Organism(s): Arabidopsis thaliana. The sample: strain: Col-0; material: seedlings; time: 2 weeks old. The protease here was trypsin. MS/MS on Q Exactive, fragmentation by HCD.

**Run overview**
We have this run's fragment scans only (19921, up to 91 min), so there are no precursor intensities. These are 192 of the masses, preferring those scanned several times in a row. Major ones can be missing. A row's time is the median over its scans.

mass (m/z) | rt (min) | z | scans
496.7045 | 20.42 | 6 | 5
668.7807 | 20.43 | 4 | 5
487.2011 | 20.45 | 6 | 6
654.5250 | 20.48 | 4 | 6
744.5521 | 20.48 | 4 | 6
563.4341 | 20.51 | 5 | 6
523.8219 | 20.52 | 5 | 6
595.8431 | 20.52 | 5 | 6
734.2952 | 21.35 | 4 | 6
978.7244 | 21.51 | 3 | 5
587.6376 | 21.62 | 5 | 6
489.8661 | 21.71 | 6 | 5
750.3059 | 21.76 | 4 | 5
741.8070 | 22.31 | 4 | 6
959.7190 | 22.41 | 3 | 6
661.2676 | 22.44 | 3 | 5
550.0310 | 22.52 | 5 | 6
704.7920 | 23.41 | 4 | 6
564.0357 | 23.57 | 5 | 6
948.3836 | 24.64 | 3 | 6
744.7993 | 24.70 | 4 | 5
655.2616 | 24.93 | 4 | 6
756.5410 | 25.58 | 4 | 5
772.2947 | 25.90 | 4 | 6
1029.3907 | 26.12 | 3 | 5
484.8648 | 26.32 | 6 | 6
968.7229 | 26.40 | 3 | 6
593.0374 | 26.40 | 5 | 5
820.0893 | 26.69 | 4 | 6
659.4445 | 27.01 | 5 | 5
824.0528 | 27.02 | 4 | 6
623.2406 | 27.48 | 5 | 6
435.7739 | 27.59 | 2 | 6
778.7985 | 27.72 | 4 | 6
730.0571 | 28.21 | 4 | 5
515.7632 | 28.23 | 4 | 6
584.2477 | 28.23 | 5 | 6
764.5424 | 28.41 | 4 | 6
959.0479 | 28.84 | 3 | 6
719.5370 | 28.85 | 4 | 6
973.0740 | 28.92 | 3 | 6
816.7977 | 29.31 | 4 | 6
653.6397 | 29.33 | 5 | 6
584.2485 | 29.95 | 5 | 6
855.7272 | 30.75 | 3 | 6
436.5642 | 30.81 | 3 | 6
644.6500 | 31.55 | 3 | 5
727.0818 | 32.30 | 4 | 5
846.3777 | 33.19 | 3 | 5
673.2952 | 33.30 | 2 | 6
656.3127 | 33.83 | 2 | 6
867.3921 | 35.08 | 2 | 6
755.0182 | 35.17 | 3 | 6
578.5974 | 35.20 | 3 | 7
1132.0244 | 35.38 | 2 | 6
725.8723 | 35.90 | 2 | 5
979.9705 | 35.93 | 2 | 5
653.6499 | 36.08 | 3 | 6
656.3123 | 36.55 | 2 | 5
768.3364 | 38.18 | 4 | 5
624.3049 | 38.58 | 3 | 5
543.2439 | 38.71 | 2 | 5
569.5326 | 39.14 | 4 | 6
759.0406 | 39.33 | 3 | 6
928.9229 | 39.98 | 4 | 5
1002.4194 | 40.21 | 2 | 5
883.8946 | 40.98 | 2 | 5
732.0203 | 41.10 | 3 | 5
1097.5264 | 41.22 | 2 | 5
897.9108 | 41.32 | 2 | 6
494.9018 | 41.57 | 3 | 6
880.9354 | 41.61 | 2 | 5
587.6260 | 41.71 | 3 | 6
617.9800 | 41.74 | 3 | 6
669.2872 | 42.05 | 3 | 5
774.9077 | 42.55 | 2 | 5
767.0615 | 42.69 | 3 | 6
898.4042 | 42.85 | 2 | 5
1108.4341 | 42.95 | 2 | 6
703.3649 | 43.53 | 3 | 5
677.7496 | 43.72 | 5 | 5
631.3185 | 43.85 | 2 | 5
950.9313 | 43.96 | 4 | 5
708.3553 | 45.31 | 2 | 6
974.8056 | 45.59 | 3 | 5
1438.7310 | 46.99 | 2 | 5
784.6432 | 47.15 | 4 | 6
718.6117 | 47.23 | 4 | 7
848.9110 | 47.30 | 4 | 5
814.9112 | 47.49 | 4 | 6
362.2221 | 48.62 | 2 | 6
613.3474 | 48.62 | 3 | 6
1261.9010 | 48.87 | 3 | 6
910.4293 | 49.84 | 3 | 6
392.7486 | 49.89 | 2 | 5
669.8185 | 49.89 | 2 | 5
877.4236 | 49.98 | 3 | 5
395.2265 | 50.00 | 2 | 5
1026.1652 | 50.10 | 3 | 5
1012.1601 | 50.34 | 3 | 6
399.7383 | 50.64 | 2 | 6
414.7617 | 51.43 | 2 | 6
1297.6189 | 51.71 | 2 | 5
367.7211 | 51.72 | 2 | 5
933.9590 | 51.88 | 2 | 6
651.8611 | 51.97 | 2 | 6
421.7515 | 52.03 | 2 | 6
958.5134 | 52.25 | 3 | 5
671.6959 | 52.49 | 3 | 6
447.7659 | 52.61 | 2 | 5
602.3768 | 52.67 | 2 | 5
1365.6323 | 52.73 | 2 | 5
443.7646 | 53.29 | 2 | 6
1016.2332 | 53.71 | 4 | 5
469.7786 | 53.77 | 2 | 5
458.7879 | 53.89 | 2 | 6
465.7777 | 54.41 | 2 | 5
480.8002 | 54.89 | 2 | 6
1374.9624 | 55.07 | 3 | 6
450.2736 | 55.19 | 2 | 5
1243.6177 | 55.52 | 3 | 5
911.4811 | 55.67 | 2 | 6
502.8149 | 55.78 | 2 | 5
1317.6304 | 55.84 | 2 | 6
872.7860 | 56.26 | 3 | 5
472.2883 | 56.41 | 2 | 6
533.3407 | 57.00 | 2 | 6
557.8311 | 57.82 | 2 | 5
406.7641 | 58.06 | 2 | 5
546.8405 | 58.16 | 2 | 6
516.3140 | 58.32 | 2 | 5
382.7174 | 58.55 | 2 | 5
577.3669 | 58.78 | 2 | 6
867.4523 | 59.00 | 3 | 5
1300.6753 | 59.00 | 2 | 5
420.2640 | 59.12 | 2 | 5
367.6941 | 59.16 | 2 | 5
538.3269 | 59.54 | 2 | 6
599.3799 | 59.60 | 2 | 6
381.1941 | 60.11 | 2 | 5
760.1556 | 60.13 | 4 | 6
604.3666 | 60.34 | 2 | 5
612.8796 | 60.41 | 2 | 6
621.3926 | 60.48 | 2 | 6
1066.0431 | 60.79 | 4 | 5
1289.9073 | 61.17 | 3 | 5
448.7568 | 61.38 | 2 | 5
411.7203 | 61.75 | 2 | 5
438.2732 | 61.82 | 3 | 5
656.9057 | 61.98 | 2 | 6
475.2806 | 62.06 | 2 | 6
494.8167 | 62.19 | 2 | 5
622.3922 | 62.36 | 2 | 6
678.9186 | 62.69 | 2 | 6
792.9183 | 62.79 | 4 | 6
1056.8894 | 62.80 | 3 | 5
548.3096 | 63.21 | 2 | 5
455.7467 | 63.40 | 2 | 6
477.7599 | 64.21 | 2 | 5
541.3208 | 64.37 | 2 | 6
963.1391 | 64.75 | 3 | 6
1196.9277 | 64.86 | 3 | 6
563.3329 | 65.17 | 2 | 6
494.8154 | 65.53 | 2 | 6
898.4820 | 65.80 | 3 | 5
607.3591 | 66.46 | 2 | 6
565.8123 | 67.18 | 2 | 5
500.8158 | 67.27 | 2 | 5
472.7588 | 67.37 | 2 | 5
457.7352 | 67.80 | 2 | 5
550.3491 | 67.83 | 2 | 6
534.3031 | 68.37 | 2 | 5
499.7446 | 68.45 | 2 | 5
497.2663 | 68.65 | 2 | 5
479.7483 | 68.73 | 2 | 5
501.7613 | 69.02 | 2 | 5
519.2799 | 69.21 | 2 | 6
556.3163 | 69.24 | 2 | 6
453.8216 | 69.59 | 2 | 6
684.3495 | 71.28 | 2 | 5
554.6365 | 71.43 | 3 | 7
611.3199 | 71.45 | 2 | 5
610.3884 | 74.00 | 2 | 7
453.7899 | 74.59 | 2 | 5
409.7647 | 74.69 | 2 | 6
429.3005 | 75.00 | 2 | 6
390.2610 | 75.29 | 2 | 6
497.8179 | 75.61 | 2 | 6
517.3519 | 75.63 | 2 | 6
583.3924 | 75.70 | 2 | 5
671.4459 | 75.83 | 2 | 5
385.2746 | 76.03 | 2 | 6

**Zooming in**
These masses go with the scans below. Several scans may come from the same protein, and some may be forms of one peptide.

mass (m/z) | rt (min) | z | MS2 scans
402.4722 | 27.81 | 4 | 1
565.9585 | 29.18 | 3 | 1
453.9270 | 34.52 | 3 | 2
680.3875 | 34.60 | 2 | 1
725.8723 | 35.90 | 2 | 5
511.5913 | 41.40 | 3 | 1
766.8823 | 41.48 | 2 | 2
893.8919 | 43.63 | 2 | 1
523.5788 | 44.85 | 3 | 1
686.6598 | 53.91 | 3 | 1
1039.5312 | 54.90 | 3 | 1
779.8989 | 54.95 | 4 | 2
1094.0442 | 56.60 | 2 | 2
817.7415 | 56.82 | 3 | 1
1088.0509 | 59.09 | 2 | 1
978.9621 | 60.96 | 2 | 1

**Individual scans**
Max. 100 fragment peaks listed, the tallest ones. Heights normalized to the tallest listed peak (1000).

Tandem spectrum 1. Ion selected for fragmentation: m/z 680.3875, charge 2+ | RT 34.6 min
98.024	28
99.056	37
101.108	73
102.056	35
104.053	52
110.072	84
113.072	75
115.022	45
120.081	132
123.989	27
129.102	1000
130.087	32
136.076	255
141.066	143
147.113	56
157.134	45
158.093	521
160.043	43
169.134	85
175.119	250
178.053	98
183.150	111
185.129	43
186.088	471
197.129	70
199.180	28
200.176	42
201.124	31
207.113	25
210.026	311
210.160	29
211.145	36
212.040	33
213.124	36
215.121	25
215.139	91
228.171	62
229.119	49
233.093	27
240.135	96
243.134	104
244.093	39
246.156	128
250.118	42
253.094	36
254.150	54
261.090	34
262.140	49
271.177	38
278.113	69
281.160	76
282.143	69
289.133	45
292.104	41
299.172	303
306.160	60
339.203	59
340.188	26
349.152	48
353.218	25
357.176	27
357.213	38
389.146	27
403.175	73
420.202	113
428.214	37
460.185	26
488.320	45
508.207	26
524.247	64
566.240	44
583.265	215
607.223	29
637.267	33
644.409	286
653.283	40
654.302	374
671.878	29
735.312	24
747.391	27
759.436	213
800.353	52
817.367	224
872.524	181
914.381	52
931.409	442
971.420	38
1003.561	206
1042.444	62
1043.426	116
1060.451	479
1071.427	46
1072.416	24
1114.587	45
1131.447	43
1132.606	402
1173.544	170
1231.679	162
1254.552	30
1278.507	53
Peak identities: 175.119 y1 +R, 488.320 y4 +TIV, 644.409 y6 +GV, 759.436 y7 +D, 872.524 y8 +L, 1003.561 y9 +M, 1132.606 y10 +E, 1231.679 y11 +V, 228.171 b2 +KV, 357.213 b3 +E, 158.093 y1-NH3, 1114.587 y10-H2O, 210.160 b2-H2O, 211.145 b2-NH3, 339.203 b3-H2O, 340.188 b3-NH3, 428.214 b8-NH3(2+), 101.108 a1, 200.176 a2, 671.878 p-NH3(2+), 102.056 immonium E, 104.053 immonium M
Sequences that fit:
1. KVEMLDGVTIVR	near certain, 99%
Likely co-fragmented peptide: NALENYAYNMR, 2+, precursor 679.81. Ions: 186.088 b2, 299.172 b3, 306.160 y2, 420.202 y3, 583.265 y4, 654.302 y5, 817.367 y6, 931.409 y7, 1060.451 y8, 1173.544 y9

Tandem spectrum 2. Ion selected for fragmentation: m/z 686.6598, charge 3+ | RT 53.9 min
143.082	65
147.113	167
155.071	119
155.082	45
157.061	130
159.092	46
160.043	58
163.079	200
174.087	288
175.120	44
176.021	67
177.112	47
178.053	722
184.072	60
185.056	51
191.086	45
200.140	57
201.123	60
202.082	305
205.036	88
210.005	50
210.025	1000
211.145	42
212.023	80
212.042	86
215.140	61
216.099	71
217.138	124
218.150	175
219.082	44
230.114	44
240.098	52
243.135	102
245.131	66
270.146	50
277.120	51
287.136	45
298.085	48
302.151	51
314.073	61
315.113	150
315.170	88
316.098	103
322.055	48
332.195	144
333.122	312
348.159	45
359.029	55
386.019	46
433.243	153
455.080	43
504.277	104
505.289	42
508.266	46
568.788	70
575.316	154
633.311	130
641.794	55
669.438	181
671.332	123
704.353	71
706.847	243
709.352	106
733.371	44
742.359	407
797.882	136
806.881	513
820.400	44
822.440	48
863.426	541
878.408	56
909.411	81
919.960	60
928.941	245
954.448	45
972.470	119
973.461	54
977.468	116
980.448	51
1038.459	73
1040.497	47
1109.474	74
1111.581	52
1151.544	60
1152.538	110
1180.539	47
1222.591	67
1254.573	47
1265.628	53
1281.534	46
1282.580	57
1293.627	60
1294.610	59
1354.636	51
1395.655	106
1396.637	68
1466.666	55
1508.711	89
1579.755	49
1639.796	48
Peak identities: 147.113 y1 +K, 218.150 y2 +A, 332.195 y3 +N, 433.243 y4 +T, 504.277 y5 +A, 575.316 y6 +A, 704.353 y7 +E, 568.788 y10(2+) +REF, 1265.628 y11 +E, 633.311 y11(2+), 706.847 y12(2+) +F, 742.359 y13(2+) +A, 806.881 y14(2+) +E, 863.426 y15(2+) +L, 928.941 y16(2+) +M, 972.470 y17(2+) +S, 202.082 b2 +NS, 333.122 b3 +M, 1354.636 b11, 200.140 y2-H2O, 201.123 y2-NH3, 315.170 y3-NH3, 1395.655 y12-NH3, 1466.666 y13-NH3, 733.371 y13-H2O(2+), 797.882 y14-H2O(2+), 184.072 b2-H2O, 185.056 b2-NH3, 315.113 b3-H2O, 316.098 b3-NH3, 174.087 a2, 143.082 internal AA, 191.086 internal SM-CO, 215.140 internal LE-CO, 216.099 internal TN, 217.138 internal ML-CO, 219.082 internal SM, 243.135 internal LE, 245.131 internal ML, 277.120 internal FE, 287.136 internal ATN, 348.159 internal EAF
Sequences that fit:
1. NSMLEAFEREFEAATNAK	near certain, 99%

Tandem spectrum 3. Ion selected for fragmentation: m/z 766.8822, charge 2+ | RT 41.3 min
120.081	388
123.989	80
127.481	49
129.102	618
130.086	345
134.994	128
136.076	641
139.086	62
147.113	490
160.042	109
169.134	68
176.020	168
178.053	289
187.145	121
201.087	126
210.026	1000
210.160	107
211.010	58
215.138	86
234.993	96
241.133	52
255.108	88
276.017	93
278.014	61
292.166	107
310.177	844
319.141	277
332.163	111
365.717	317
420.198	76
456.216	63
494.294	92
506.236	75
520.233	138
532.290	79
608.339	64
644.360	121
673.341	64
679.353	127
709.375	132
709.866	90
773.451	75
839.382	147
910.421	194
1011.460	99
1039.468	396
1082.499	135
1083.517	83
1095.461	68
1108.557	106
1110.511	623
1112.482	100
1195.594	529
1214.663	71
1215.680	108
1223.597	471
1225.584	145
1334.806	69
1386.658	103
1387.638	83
Peak identities: 147.113 y1 +K, 310.177 y2 +Y, 494.294 y4 +AI, 709.375 y11(2+), 532.290 b4, 679.353 b5 +F, 839.382 b6 +C(cam), 420.198 b6(2+), 910.421 b7 +A, 1039.468 b8 +E, 520.233 b8(2+), 1110.511 b9 +A, 1223.597 b10 +I, 1386.658 b11 +Y, 129.102 y1-H2O, 130.086 y1-NH3, 292.166 y2-H2O, 255.108 b2-NH3, 1195.594 a10, 201.087 internal AE, 120.081 immonium F, 136.076 immonium Y
Sequences that fit:
1. DRFLFC(cam)AEAIYK	near certain, 99%

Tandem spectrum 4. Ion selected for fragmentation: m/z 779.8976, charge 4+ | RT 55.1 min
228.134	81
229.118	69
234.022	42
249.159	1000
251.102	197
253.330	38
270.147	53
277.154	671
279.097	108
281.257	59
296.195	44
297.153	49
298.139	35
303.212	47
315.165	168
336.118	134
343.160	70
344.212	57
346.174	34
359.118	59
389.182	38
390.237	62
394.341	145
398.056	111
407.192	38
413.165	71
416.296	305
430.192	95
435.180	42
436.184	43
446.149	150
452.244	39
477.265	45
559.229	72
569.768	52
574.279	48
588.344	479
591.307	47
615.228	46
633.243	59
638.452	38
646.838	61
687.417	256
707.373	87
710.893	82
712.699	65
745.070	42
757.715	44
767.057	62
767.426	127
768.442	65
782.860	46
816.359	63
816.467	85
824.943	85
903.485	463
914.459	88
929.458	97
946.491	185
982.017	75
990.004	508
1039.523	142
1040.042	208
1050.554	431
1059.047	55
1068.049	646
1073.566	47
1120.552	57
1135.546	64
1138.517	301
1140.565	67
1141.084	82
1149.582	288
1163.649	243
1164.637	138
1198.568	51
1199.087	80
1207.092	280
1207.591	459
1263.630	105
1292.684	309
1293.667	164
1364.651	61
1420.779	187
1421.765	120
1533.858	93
Peak identities: 303.212 y2 +KR, 416.296 y3 +L, 588.344 y5 +GD, 687.417 y6 +V, 344.212 y6(2+), 816.467 y7 +E, 903.485 y8 +S, 452.244 y8(2+), 1050.554 y9 +F, 1163.649 y10 +L, 1292.684 y11 +E, 646.838 y11(2+), 1420.779 y12 +K, 710.893 y12(2+), 1533.858 y13 +I, 767.426 y13(2+), 824.943 y14(2+) +D, 946.491 y16(2+) +NE, 990.004 y17(2+) +S, 1068.049 y19(2+) +GV, 1149.582 y20(2+) +Y, 1207.092 y21(2+) +D, 1263.630 y22(2+) +L, 277.154 b2 +LY, 390.237 b3 +I, 477.265 b4 +S, 591.307 b5 +N, 1039.523 b9, 1059.047 y19-H2O(2+), 1140.565 y20-H2O(2+), 1141.084 y20-NH3(2+), 1198.568 y21-NH3(2+), 574.279 b5-NH3, 1120.552 b10-H2O, 1207.591 b11-H2O, 249.159 a2, 228.134 internal NL, 229.118 internal LD, 251.102 internal DY-CO, 279.097 internal DY, 297.153 internal ISN-H2O, 315.165 internal ISN, 336.118 internal DYG, 343.160 internal NLD, 359.118 internal NED, 407.192 internal YGVS, 430.192 internal SNLD, 446.149 internal SNED
Sequences that fit:
1. LYISNLDYGVSNEDIKELFSEVGDLKR	near certain, 99%

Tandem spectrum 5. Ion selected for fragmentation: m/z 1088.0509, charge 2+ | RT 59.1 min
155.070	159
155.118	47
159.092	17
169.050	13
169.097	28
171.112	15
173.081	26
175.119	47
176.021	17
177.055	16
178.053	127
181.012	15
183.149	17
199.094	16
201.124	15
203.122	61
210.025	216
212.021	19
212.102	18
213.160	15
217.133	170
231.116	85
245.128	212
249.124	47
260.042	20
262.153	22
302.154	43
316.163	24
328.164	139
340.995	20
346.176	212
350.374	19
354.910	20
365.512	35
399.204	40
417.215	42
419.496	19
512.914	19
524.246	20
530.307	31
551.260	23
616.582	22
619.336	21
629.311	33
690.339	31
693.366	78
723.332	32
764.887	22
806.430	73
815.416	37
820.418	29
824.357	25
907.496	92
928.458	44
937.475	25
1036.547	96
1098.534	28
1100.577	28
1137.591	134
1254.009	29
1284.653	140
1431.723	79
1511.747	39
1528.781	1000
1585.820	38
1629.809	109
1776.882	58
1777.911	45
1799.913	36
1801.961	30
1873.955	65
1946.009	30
Peak identities: 175.119 y1 +R, 530.307 y4 +QNL, 693.366 y5 +Y, 907.496 y7 +TL, 1036.547 y8 +E, 1137.591 y9 +T, 1284.653 y10 +F, 1431.723 y11 +F, 1528.781 y12 +P, 764.887 y12(2+), 1629.809 y13 +T, 815.416 y13(2+), 1776.882 y14 +F, 1873.955 y15 +P, 937.475 y15(2+), 231.116 b2 +VM, 302.154 b3 +A, 399.204 b4 +P, 1511.747 y12-NH3, 928.458 y15-H2O(2+), 629.311 b6-H2O, 203.122 a2, 169.097 internal AP, 217.133 internal PF-CO, 245.128 internal PF, 249.124 internal FT, 316.163 internal APF, 328.164 internal PFT-H2O, 346.176 internal PFT, 417.215 internal APFT, 723.332 internal PFFTET
Sequences that fit:
1. VMAPFTPFFTETLYQNLR	near certain, 99%

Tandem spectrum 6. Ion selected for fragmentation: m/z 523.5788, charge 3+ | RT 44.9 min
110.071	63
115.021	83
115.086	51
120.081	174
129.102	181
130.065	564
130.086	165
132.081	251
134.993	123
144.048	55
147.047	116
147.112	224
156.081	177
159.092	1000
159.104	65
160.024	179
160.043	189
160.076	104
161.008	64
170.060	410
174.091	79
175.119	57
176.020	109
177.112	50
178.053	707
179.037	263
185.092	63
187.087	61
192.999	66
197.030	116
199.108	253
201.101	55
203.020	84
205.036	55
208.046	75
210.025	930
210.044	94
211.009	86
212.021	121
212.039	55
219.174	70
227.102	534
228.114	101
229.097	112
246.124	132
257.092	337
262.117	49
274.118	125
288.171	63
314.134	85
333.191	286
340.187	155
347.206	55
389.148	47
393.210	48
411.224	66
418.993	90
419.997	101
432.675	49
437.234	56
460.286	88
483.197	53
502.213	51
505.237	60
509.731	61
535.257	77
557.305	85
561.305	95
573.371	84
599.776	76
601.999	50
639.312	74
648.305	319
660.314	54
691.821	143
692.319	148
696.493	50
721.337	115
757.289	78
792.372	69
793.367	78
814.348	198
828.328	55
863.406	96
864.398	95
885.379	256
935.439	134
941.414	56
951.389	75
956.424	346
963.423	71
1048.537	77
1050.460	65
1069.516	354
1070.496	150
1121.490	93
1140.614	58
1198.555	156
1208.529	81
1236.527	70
Peak identities: nothing assigned
Sequences that fit: unknown

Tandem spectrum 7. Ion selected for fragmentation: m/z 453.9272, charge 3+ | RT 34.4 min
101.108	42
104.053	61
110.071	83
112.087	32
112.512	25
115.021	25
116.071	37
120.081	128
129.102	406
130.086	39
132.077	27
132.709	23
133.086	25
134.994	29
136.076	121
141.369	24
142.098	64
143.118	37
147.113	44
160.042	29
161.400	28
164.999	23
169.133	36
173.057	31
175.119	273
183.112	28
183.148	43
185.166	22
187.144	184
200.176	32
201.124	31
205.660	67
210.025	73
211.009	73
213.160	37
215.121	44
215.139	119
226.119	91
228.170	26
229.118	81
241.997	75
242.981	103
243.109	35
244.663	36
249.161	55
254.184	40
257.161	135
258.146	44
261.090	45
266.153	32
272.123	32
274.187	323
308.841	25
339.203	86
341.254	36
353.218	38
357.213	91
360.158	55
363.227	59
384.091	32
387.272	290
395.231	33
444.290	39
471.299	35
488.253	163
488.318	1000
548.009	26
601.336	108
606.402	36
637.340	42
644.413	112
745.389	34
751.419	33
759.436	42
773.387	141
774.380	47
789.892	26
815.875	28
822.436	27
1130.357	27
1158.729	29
The same neutral mass as scan 1, at another charge and at about the same time. The peaks in common include that scan's b2, b3, y1, y4, y6 and y7.
Peak identities: 175.119 y1 +R, 274.187 y2 +V, 387.272 y3 +I, 488.318 y4 +T, 244.663 y4(2+), 644.413 y6 +GV, 759.436 y7 +D, 228.170 b2 +KV, 357.213 b3 +E, 488.253 b4 +M, 601.336 b5 +L, 773.387 b7 +DG, 257.161 y2-NH3, 339.203 b3-H2O, 101.108 a1, 200.176 a2, 745.389 a7, 173.057 internal DG, 183.112 internal VT-H2O, 185.166 internal IV-CO, 187.144 internal TI-CO, 201.124 internal VT, 213.160 internal IV, 215.139 internal TI, 229.118 internal VE, 258.146 internal GVT, 261.090 internal EM, 272.123 internal DGV, 360.158 internal VEM, 104.053 immonium M, 112.087 immonium R-NH3
Sequences that fit:
1. KVEMLDGVTIVR	near certain, 99%

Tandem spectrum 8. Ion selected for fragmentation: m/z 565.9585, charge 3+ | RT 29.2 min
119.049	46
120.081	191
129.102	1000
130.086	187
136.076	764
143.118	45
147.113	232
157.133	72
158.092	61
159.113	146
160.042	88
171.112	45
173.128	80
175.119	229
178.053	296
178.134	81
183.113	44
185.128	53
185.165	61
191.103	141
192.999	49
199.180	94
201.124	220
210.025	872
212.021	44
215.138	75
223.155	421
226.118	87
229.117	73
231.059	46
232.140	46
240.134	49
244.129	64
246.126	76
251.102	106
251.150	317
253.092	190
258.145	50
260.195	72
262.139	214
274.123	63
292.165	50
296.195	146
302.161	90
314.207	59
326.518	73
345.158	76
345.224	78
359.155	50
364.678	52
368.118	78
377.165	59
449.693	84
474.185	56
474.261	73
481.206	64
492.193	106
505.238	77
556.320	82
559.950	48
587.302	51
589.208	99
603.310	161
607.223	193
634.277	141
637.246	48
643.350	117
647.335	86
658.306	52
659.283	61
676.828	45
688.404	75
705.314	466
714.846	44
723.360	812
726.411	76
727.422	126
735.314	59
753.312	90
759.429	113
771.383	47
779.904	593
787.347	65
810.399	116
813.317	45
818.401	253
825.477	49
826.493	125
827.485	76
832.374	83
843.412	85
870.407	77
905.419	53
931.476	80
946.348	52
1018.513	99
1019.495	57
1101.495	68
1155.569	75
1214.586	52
Peak identities: 175.119 y1 +R, 232.140 y2 +G, 345.224 y3 +L, 474.261 y4 +E, 603.310 y5 +E, 302.161 y5(2+), 832.374 y7 +ND, 643.350 y11(2+), 723.360 y12(2+) +C(cam), 779.904 y13(2+) +L, 251.150 b2 +HL, 158.092 y1-NH3, 1155.569 y10-NH3, 714.846 y12-NH3(2+), 771.383 y13-NH3(2+), 223.155 a2, 559.950 p-H2O(3+), 345.158 internal C(cam)LA
Sequences that fit:
1. HLC(cam)LAIRNDEELGR	near certain, 99%

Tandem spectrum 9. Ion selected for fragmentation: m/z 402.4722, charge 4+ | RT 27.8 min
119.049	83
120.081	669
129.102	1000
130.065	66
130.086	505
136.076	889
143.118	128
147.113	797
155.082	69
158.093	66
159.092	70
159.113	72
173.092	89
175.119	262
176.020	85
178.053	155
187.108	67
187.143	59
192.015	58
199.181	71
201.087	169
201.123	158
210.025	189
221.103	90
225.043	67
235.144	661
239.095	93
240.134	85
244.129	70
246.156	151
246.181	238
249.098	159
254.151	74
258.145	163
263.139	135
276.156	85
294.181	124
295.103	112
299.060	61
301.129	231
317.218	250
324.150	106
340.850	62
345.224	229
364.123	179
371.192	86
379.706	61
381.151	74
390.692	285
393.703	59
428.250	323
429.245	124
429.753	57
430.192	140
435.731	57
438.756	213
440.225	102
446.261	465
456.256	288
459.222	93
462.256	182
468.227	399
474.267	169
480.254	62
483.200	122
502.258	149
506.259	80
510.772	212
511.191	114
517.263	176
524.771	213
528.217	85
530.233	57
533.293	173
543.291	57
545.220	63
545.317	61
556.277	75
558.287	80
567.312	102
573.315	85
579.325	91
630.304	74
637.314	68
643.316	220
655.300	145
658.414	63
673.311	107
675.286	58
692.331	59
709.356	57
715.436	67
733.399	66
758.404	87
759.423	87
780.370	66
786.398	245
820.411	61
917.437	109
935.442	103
Peak identities: 147.113 y1 +K, 246.181 y2 +V, 317.218 y3 +A, 159.113 y3(2+), 446.261 y4 +E, 263.139 b2 +YV, 506.259 b4 +KD, 692.331 b6 +AD, 935.442 b8 +KD, 468.227 b8(2+), 524.771 b9(2+) +I, 129.102 y1-H2O, 130.086 y1-NH3, 428.250 y4-H2O, 917.437 b8-H2O, 459.222 b8-H2O(2+), 637.314 b11-NH3(2+), 235.144 a2, 430.192 internal KDAD, 136.076 immonium Y
Sequences that fit:
1. YVKDADKDIIEAVK	near certain, 99%

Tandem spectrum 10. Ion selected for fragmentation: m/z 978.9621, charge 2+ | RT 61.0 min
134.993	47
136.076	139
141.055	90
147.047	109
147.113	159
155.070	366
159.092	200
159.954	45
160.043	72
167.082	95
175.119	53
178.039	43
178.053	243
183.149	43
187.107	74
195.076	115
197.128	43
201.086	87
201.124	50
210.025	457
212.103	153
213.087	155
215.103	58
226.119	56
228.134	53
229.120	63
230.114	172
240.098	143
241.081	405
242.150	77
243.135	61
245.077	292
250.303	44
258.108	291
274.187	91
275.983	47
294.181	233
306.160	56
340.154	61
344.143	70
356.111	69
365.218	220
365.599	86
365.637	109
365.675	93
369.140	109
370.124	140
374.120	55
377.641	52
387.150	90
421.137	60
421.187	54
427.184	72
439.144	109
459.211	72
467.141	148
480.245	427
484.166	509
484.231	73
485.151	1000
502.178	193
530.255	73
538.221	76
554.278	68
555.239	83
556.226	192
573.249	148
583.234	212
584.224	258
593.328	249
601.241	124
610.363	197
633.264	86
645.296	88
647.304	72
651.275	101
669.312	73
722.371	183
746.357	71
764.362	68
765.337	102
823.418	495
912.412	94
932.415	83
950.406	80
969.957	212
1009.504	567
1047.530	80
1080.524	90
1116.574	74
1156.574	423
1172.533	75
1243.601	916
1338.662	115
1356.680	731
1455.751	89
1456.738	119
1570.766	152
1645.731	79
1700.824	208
Peak identities: 147.113 y1 +K, 294.181 y2 +F, 365.218 y3 +A, 480.245 y4 +D, 593.328 y5 +I, 722.371 y6 +E, 823.418 y7 +T, 1009.504 y8 +W, 1156.574 y9 +F, 1243.601 y10 +S, 1356.680 y11 +L, 1455.751 y12 +V, 1570.766 y13 +D, 258.108 b2 +QE, 387.150 b3 +E, 502.178 b4 +D, 601.241 b5 +V, 1338.662 y11-H2O, 240.098 b2-H2O, 241.081 b2-NH3, 369.140 b3-H2O, 370.124 b3-NH3, 484.166 b4-H2O, 485.151 b4-NH3, 583.234 b5-H2O, 584.224 b5-NH3, 1645.731 b14-H2O, 230.114 a2, 573.249 a5, 969.957 p-H2O(2+), 187.107 internal DV-CO, 201.124 internal LS, 215.103 internal DV, 229.120 internal ID, 243.135 internal EI, 245.077 internal ED, 344.143 internal EDV, 356.111 internal EED-H2O, 374.120 internal EED, 421.187 internal SFW, 459.211 internal TEID, 159.092 immonium W
Sequences that fit:
1. QEEDVLSFWTEIDAFK	near certain, 99%

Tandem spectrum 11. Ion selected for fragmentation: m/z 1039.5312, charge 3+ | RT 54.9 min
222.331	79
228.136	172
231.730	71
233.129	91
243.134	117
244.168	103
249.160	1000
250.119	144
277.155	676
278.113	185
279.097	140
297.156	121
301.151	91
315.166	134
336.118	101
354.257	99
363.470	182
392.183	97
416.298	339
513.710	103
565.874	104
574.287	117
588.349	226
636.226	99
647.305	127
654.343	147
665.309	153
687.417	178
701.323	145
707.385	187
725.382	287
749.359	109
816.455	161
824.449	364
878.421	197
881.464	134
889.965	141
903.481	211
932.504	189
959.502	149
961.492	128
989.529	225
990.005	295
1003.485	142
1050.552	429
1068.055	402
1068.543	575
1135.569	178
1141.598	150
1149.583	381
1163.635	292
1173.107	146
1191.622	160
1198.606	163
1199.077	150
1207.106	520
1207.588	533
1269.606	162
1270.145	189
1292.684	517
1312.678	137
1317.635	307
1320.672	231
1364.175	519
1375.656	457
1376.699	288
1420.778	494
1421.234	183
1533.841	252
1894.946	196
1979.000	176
The same neutral mass as scan 4, in a different charge state and at about the same time. Shared peaks include scan 4's y10, y11, y12, y13, y17(2+), y19(2+), y20(2+) and y21(2+).
Peak identities: 416.298 y3 +LKR, 588.349 y5 +GD, 687.417 y6 +V, 816.455 y7 +E, 903.481 y8 +S, 1050.552 y9 +F, 1163.635 y10 +L, 1292.684 y11 +E, 1420.778 y12 +K, 1533.841 y13 +I, 1979.000 y17, 990.005 y17(2+), 1068.055 y19(2+) +GV, 1149.583 y20(2+) +Y, 1207.106 y21(2+) +D, 1320.672 y23(2+) +NL, 1364.175 y24(2+) +S, 277.155 b2 +LY, 1198.606 y21-NH3(2+), 574.287 b5-NH3, 1207.588 b11-H2O, 249.160 a2, 228.136 internal NL, 243.134 internal EL, 279.097 internal DY, 297.156 internal ISN-H2O, 301.151 internal VSN, 315.166 internal ISN, 336.118 internal DYG, 392.183 internal LDY
Sequences that fit:
1. LYISNLDYGVSNEDIKELFSEVGDLKR	near certain, 99%

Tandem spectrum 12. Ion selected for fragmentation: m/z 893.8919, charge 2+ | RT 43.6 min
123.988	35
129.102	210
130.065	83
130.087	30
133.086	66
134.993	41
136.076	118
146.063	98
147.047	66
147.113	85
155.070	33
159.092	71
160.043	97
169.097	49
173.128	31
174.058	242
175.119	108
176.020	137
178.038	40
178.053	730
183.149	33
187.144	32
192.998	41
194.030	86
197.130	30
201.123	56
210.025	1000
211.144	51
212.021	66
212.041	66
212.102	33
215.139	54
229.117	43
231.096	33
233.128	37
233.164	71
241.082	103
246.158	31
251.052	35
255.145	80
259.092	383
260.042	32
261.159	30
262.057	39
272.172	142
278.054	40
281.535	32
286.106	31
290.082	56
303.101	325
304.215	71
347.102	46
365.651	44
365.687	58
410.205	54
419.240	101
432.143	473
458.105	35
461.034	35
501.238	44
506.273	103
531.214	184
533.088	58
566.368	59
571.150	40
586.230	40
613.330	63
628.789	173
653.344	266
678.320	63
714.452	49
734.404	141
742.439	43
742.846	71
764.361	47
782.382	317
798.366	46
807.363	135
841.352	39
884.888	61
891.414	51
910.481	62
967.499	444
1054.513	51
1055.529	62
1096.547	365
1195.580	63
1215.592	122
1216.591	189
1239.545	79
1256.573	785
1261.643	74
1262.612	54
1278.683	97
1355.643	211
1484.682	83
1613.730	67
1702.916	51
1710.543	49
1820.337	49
Peak identities: 175.119 y1 +R, 272.172 y2 +P, 419.240 y3 +F, 506.273 y4 +S, 653.344 y5 +F, 782.382 y6 +E, 910.481 y7 +K, 967.499 y8 +G, 1096.547 y9 +E, 1256.573 y10 +C(cam), 628.789 y10(2+), 1355.643 y11 +V, 678.320 y11(2+), 1484.682 y12 +E, 742.846 y12(2+), 1613.730 y13 +E, 807.363 y13(2+), 174.058 b1 +(ac)-M, 303.101 b2 +E, 432.143 b3 +E, 531.214 b4 +V, 255.145 y2-NH3, 1239.545 y10-NH3, 798.366 y13-H2O(2+), 146.063 a1, 884.888 p-H2O(2+), 201.123 internal EV-CO, 229.117 internal EV, 231.096 internal EE-CO, 241.082 internal EE-H2O, 259.092 internal EE, 290.082 internal C(cam)E, 347.102 internal C(cam)EG
Sequences that fit:
1. (ac)-MEEVC(cam)EGKEFSFPR	near certain, 99%

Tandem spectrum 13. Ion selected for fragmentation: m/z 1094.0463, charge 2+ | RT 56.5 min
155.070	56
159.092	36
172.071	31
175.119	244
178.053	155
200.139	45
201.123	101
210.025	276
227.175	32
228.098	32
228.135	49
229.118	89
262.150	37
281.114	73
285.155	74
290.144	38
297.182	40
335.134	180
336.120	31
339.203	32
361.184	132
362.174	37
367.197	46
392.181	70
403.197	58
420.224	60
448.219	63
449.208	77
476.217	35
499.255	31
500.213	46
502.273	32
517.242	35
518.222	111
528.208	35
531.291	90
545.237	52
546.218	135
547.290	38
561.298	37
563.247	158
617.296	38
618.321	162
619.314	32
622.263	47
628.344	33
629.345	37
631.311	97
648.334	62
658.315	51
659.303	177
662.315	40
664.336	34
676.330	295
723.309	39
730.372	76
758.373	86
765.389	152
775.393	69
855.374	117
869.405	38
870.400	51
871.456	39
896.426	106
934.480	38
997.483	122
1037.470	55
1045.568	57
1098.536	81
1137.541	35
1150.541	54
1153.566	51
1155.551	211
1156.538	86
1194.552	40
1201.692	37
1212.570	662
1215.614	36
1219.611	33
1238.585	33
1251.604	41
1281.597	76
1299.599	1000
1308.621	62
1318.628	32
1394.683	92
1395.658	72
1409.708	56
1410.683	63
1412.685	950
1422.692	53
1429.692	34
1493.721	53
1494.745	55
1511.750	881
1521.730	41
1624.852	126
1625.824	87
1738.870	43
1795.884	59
Peak identities: 175.119 y1 +R, 290.144 y2 +D, 361.184 y3 +A, 531.291 y5 +GI, 618.321 y6 +S, 765.389 y7 +F, 896.426 y8 +M, 997.483 y9 +T, 1098.536 y10 +T, 1155.551 y11 +G, 1212.570 y12 +G, 1299.599 y13 +S, 1412.685 y14 +L, 1511.750 y15 +V, 1624.852 y16 +I, 1738.870 y17 +N, 1795.884 y18 +G, 229.118 b2 +DL, 392.181 b3 +Y, 449.208 b4 +G, 563.247 b5 +N, 676.330 b6 +I, 775.393 b7 +V, 1422.692 b14, 1137.541 y11-H2O, 1194.552 y12-H2O, 1281.597 y13-H2O, 1394.683 y14-H2O, 1395.658 y14-NH3, 1493.721 y15-H2O, 1494.745 y15-NH3, 545.237 b5-H2O, 546.218 b5-NH3, 658.315 b6-H2O, 659.303 b6-NH3, 758.373 b7-NH3, 871.456 b8-NH3, 201.123 a2, 648.334 a6, 172.071 internal GN, 200.139 internal NI-CO, 228.135 internal NI, 285.155 internal GNI, 335.134 internal YGN, 448.219 internal LYGN
Sequences that fit:
1. DLYGNIVLSGGTTMFSGIADR	near certain, 99%

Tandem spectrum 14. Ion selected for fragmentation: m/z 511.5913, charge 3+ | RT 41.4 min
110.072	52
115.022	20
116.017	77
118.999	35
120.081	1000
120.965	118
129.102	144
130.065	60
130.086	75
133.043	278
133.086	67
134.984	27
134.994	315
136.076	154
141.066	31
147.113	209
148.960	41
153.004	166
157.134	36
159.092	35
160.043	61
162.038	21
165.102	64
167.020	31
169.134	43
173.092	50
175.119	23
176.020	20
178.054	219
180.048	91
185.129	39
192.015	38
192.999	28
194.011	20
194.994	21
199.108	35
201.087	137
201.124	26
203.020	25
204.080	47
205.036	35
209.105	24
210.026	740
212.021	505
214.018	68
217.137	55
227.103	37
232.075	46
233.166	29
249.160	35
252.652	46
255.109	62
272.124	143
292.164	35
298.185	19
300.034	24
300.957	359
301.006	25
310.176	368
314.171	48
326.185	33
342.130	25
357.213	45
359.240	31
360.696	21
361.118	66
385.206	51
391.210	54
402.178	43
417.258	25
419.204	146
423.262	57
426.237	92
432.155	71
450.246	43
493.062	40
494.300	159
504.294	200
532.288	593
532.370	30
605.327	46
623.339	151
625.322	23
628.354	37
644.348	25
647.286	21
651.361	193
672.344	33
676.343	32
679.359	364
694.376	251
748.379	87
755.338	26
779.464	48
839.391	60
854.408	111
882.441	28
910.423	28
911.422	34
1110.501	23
Same neutral mass as scan 3, at another charge and at about the same time. Shared peaks include scan 3's b4, b5, b6, b7, b9, y1, y2 and y4.
Peak identities: 147.113 y1 +K, 310.176 y2 +Y, 423.262 y3 +I, 494.300 y4 +A, 623.339 y5 +E, 694.376 y6 +A, 854.408 y7 +C(cam), 419.204 b3 +DRF, 532.288 b4 +L, 679.359 b5 +F, 839.391 b6 +C(cam), 910.423 b7 +A, 1110.501 b9 +EA, 129.102 y1-H2O, 130.086 y1-NH3, 292.164 y2-H2O, 605.327 y5-H2O, 255.109 b2-NH3, 402.178 b3-NH3, 391.210 a3, 504.294 a4, 651.361 a5, 272.124 internal AEA, 314.171 internal EAI, 361.118 internal C(cam)AE, 385.206 internal AEAI, 417.258 internal RFL, 432.155 internal C(cam)AEA, 120.081 immonium F, 133.043 immonium C(cam), 136.076 immonium Y
Sequences that fit:
1. DRFLFC(cam)AEAIYK	near certain, 99%

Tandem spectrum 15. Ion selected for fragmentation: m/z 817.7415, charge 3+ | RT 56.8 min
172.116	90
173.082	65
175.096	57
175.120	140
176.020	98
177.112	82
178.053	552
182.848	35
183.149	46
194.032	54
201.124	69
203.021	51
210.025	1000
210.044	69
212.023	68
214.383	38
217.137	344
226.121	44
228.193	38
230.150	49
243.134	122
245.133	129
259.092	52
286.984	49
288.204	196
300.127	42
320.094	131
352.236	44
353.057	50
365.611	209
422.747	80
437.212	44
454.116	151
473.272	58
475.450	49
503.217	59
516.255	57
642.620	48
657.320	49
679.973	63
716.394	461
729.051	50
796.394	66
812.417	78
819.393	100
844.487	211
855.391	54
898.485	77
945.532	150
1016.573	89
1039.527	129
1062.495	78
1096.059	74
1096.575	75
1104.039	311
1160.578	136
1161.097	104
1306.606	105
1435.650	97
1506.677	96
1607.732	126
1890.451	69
Peak identities: 175.120 y1 +R, 288.204 y2 +L, 716.394 y6, 844.487 y7 +K, 422.747 y7(2+), 945.532 y8 +T, 473.272 y8(2+), 1016.573 y9 +A, 1039.527 y17(2+), 1104.039 y18(2+) +E, 1160.578 y19(2+) +L, 245.133 b2 +ML, 503.217 b4 +EE, 1306.606 b10, 1435.650 b11 +E, 1506.677 b12 +A, 1607.732 b13 +T, 217.137 a2
Sequences that fit:
1. MLEEIEREFEEATKGLEELR	near certain, 99%

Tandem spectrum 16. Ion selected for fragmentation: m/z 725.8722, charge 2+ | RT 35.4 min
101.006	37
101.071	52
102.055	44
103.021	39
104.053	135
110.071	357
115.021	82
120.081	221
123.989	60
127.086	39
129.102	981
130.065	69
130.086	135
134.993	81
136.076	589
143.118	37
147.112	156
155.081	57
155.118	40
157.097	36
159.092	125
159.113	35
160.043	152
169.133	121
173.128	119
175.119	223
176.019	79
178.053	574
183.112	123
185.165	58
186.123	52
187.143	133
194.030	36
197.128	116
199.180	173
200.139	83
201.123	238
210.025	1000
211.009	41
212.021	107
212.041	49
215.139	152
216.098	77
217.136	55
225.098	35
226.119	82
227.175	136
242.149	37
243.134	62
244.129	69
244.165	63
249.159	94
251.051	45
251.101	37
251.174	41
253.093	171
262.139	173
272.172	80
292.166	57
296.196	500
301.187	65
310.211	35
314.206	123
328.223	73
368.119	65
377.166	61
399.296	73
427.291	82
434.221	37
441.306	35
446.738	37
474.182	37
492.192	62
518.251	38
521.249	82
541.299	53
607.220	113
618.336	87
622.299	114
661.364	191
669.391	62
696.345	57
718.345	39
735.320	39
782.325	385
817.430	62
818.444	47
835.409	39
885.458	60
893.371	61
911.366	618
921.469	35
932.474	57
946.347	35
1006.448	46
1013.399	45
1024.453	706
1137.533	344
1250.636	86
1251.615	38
Peak identities: 175.119 y1 +R, 434.221 y3 +C(cam)V, 521.249 y4 +S, 622.299 y5 +T, 782.325 y6 +C(cam), 911.366 y7 +E, 1024.453 y8 +L, 1137.533 y9 +I, 1250.636 y10 +I, 201.123 b2 +VT, 314.206 b3 +I, 427.291 b4 +I, 1006.448 y8-H2O, 183.112 b2-H2O, 296.196 b3-H2O, 173.128 a2, 399.296 a4, 310.211 internal TII-H2O, 328.223 internal TII, 441.306 internal TIIL, 102.055 immonium E
Sequences that fit:
1. VTIILEC(cam)TSC(cam)VR	near certain, 99%

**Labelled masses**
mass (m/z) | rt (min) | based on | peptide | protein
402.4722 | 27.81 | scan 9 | YVKDADKDIIEAVK | At4g10320
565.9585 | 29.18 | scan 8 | HLC(cam)LAIRNDEELGR | At5g27670
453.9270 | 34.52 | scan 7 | KVEMLDGVTIVR | RPL9B
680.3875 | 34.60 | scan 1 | KVEMLDGVTIVR | RPL9B
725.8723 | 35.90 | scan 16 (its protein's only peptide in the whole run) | VTIILEC(cam)TSC(cam)VR | rpl33 (rests on one peptide)
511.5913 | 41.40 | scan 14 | DRFLFC(cam)AEAIYK | rbcL
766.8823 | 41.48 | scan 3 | DRFLFC(cam)AEAIYK | rbcL
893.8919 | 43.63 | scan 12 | (ac)-MEEVC(cam)EGKEFSFPR | At4g10320
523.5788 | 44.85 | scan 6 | no label | -
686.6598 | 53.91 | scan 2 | NSMLEAFEREFEAATNAK | NAI2
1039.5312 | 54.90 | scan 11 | LYISNLDYGVSNEDIKELFSEVGDLKR | ALY2
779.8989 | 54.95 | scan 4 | LYISNLDYGVSNEDIKELFSEVGDLKR | ALY2
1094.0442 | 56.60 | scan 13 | DLYGNIVLSGGTTMFSGIADR | ACT2 (or a close relative)
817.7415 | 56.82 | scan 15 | MLEEIEREFEEATKGLEELR | NAI2
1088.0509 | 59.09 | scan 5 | VMAPFTPFFTETLYQNLR | At4g10320
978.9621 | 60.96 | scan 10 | QEEDVLSFWTEIDAFK | At4g10320

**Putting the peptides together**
- Scans 2 and 15: 2 peptides of TSA1-like protein (NAI2, Q9LSB4). These scans cover residues 227-246 and 450-467 of its 772 residues.
- Scans 5, 9, 10 and 12: 4 peptides of Isoleucine--tRNA ligase, cytoplasmic (At4g10320, F4JLM5). These scans cover residues 1-30, 399-412 and 800-817 of its 1190 residues.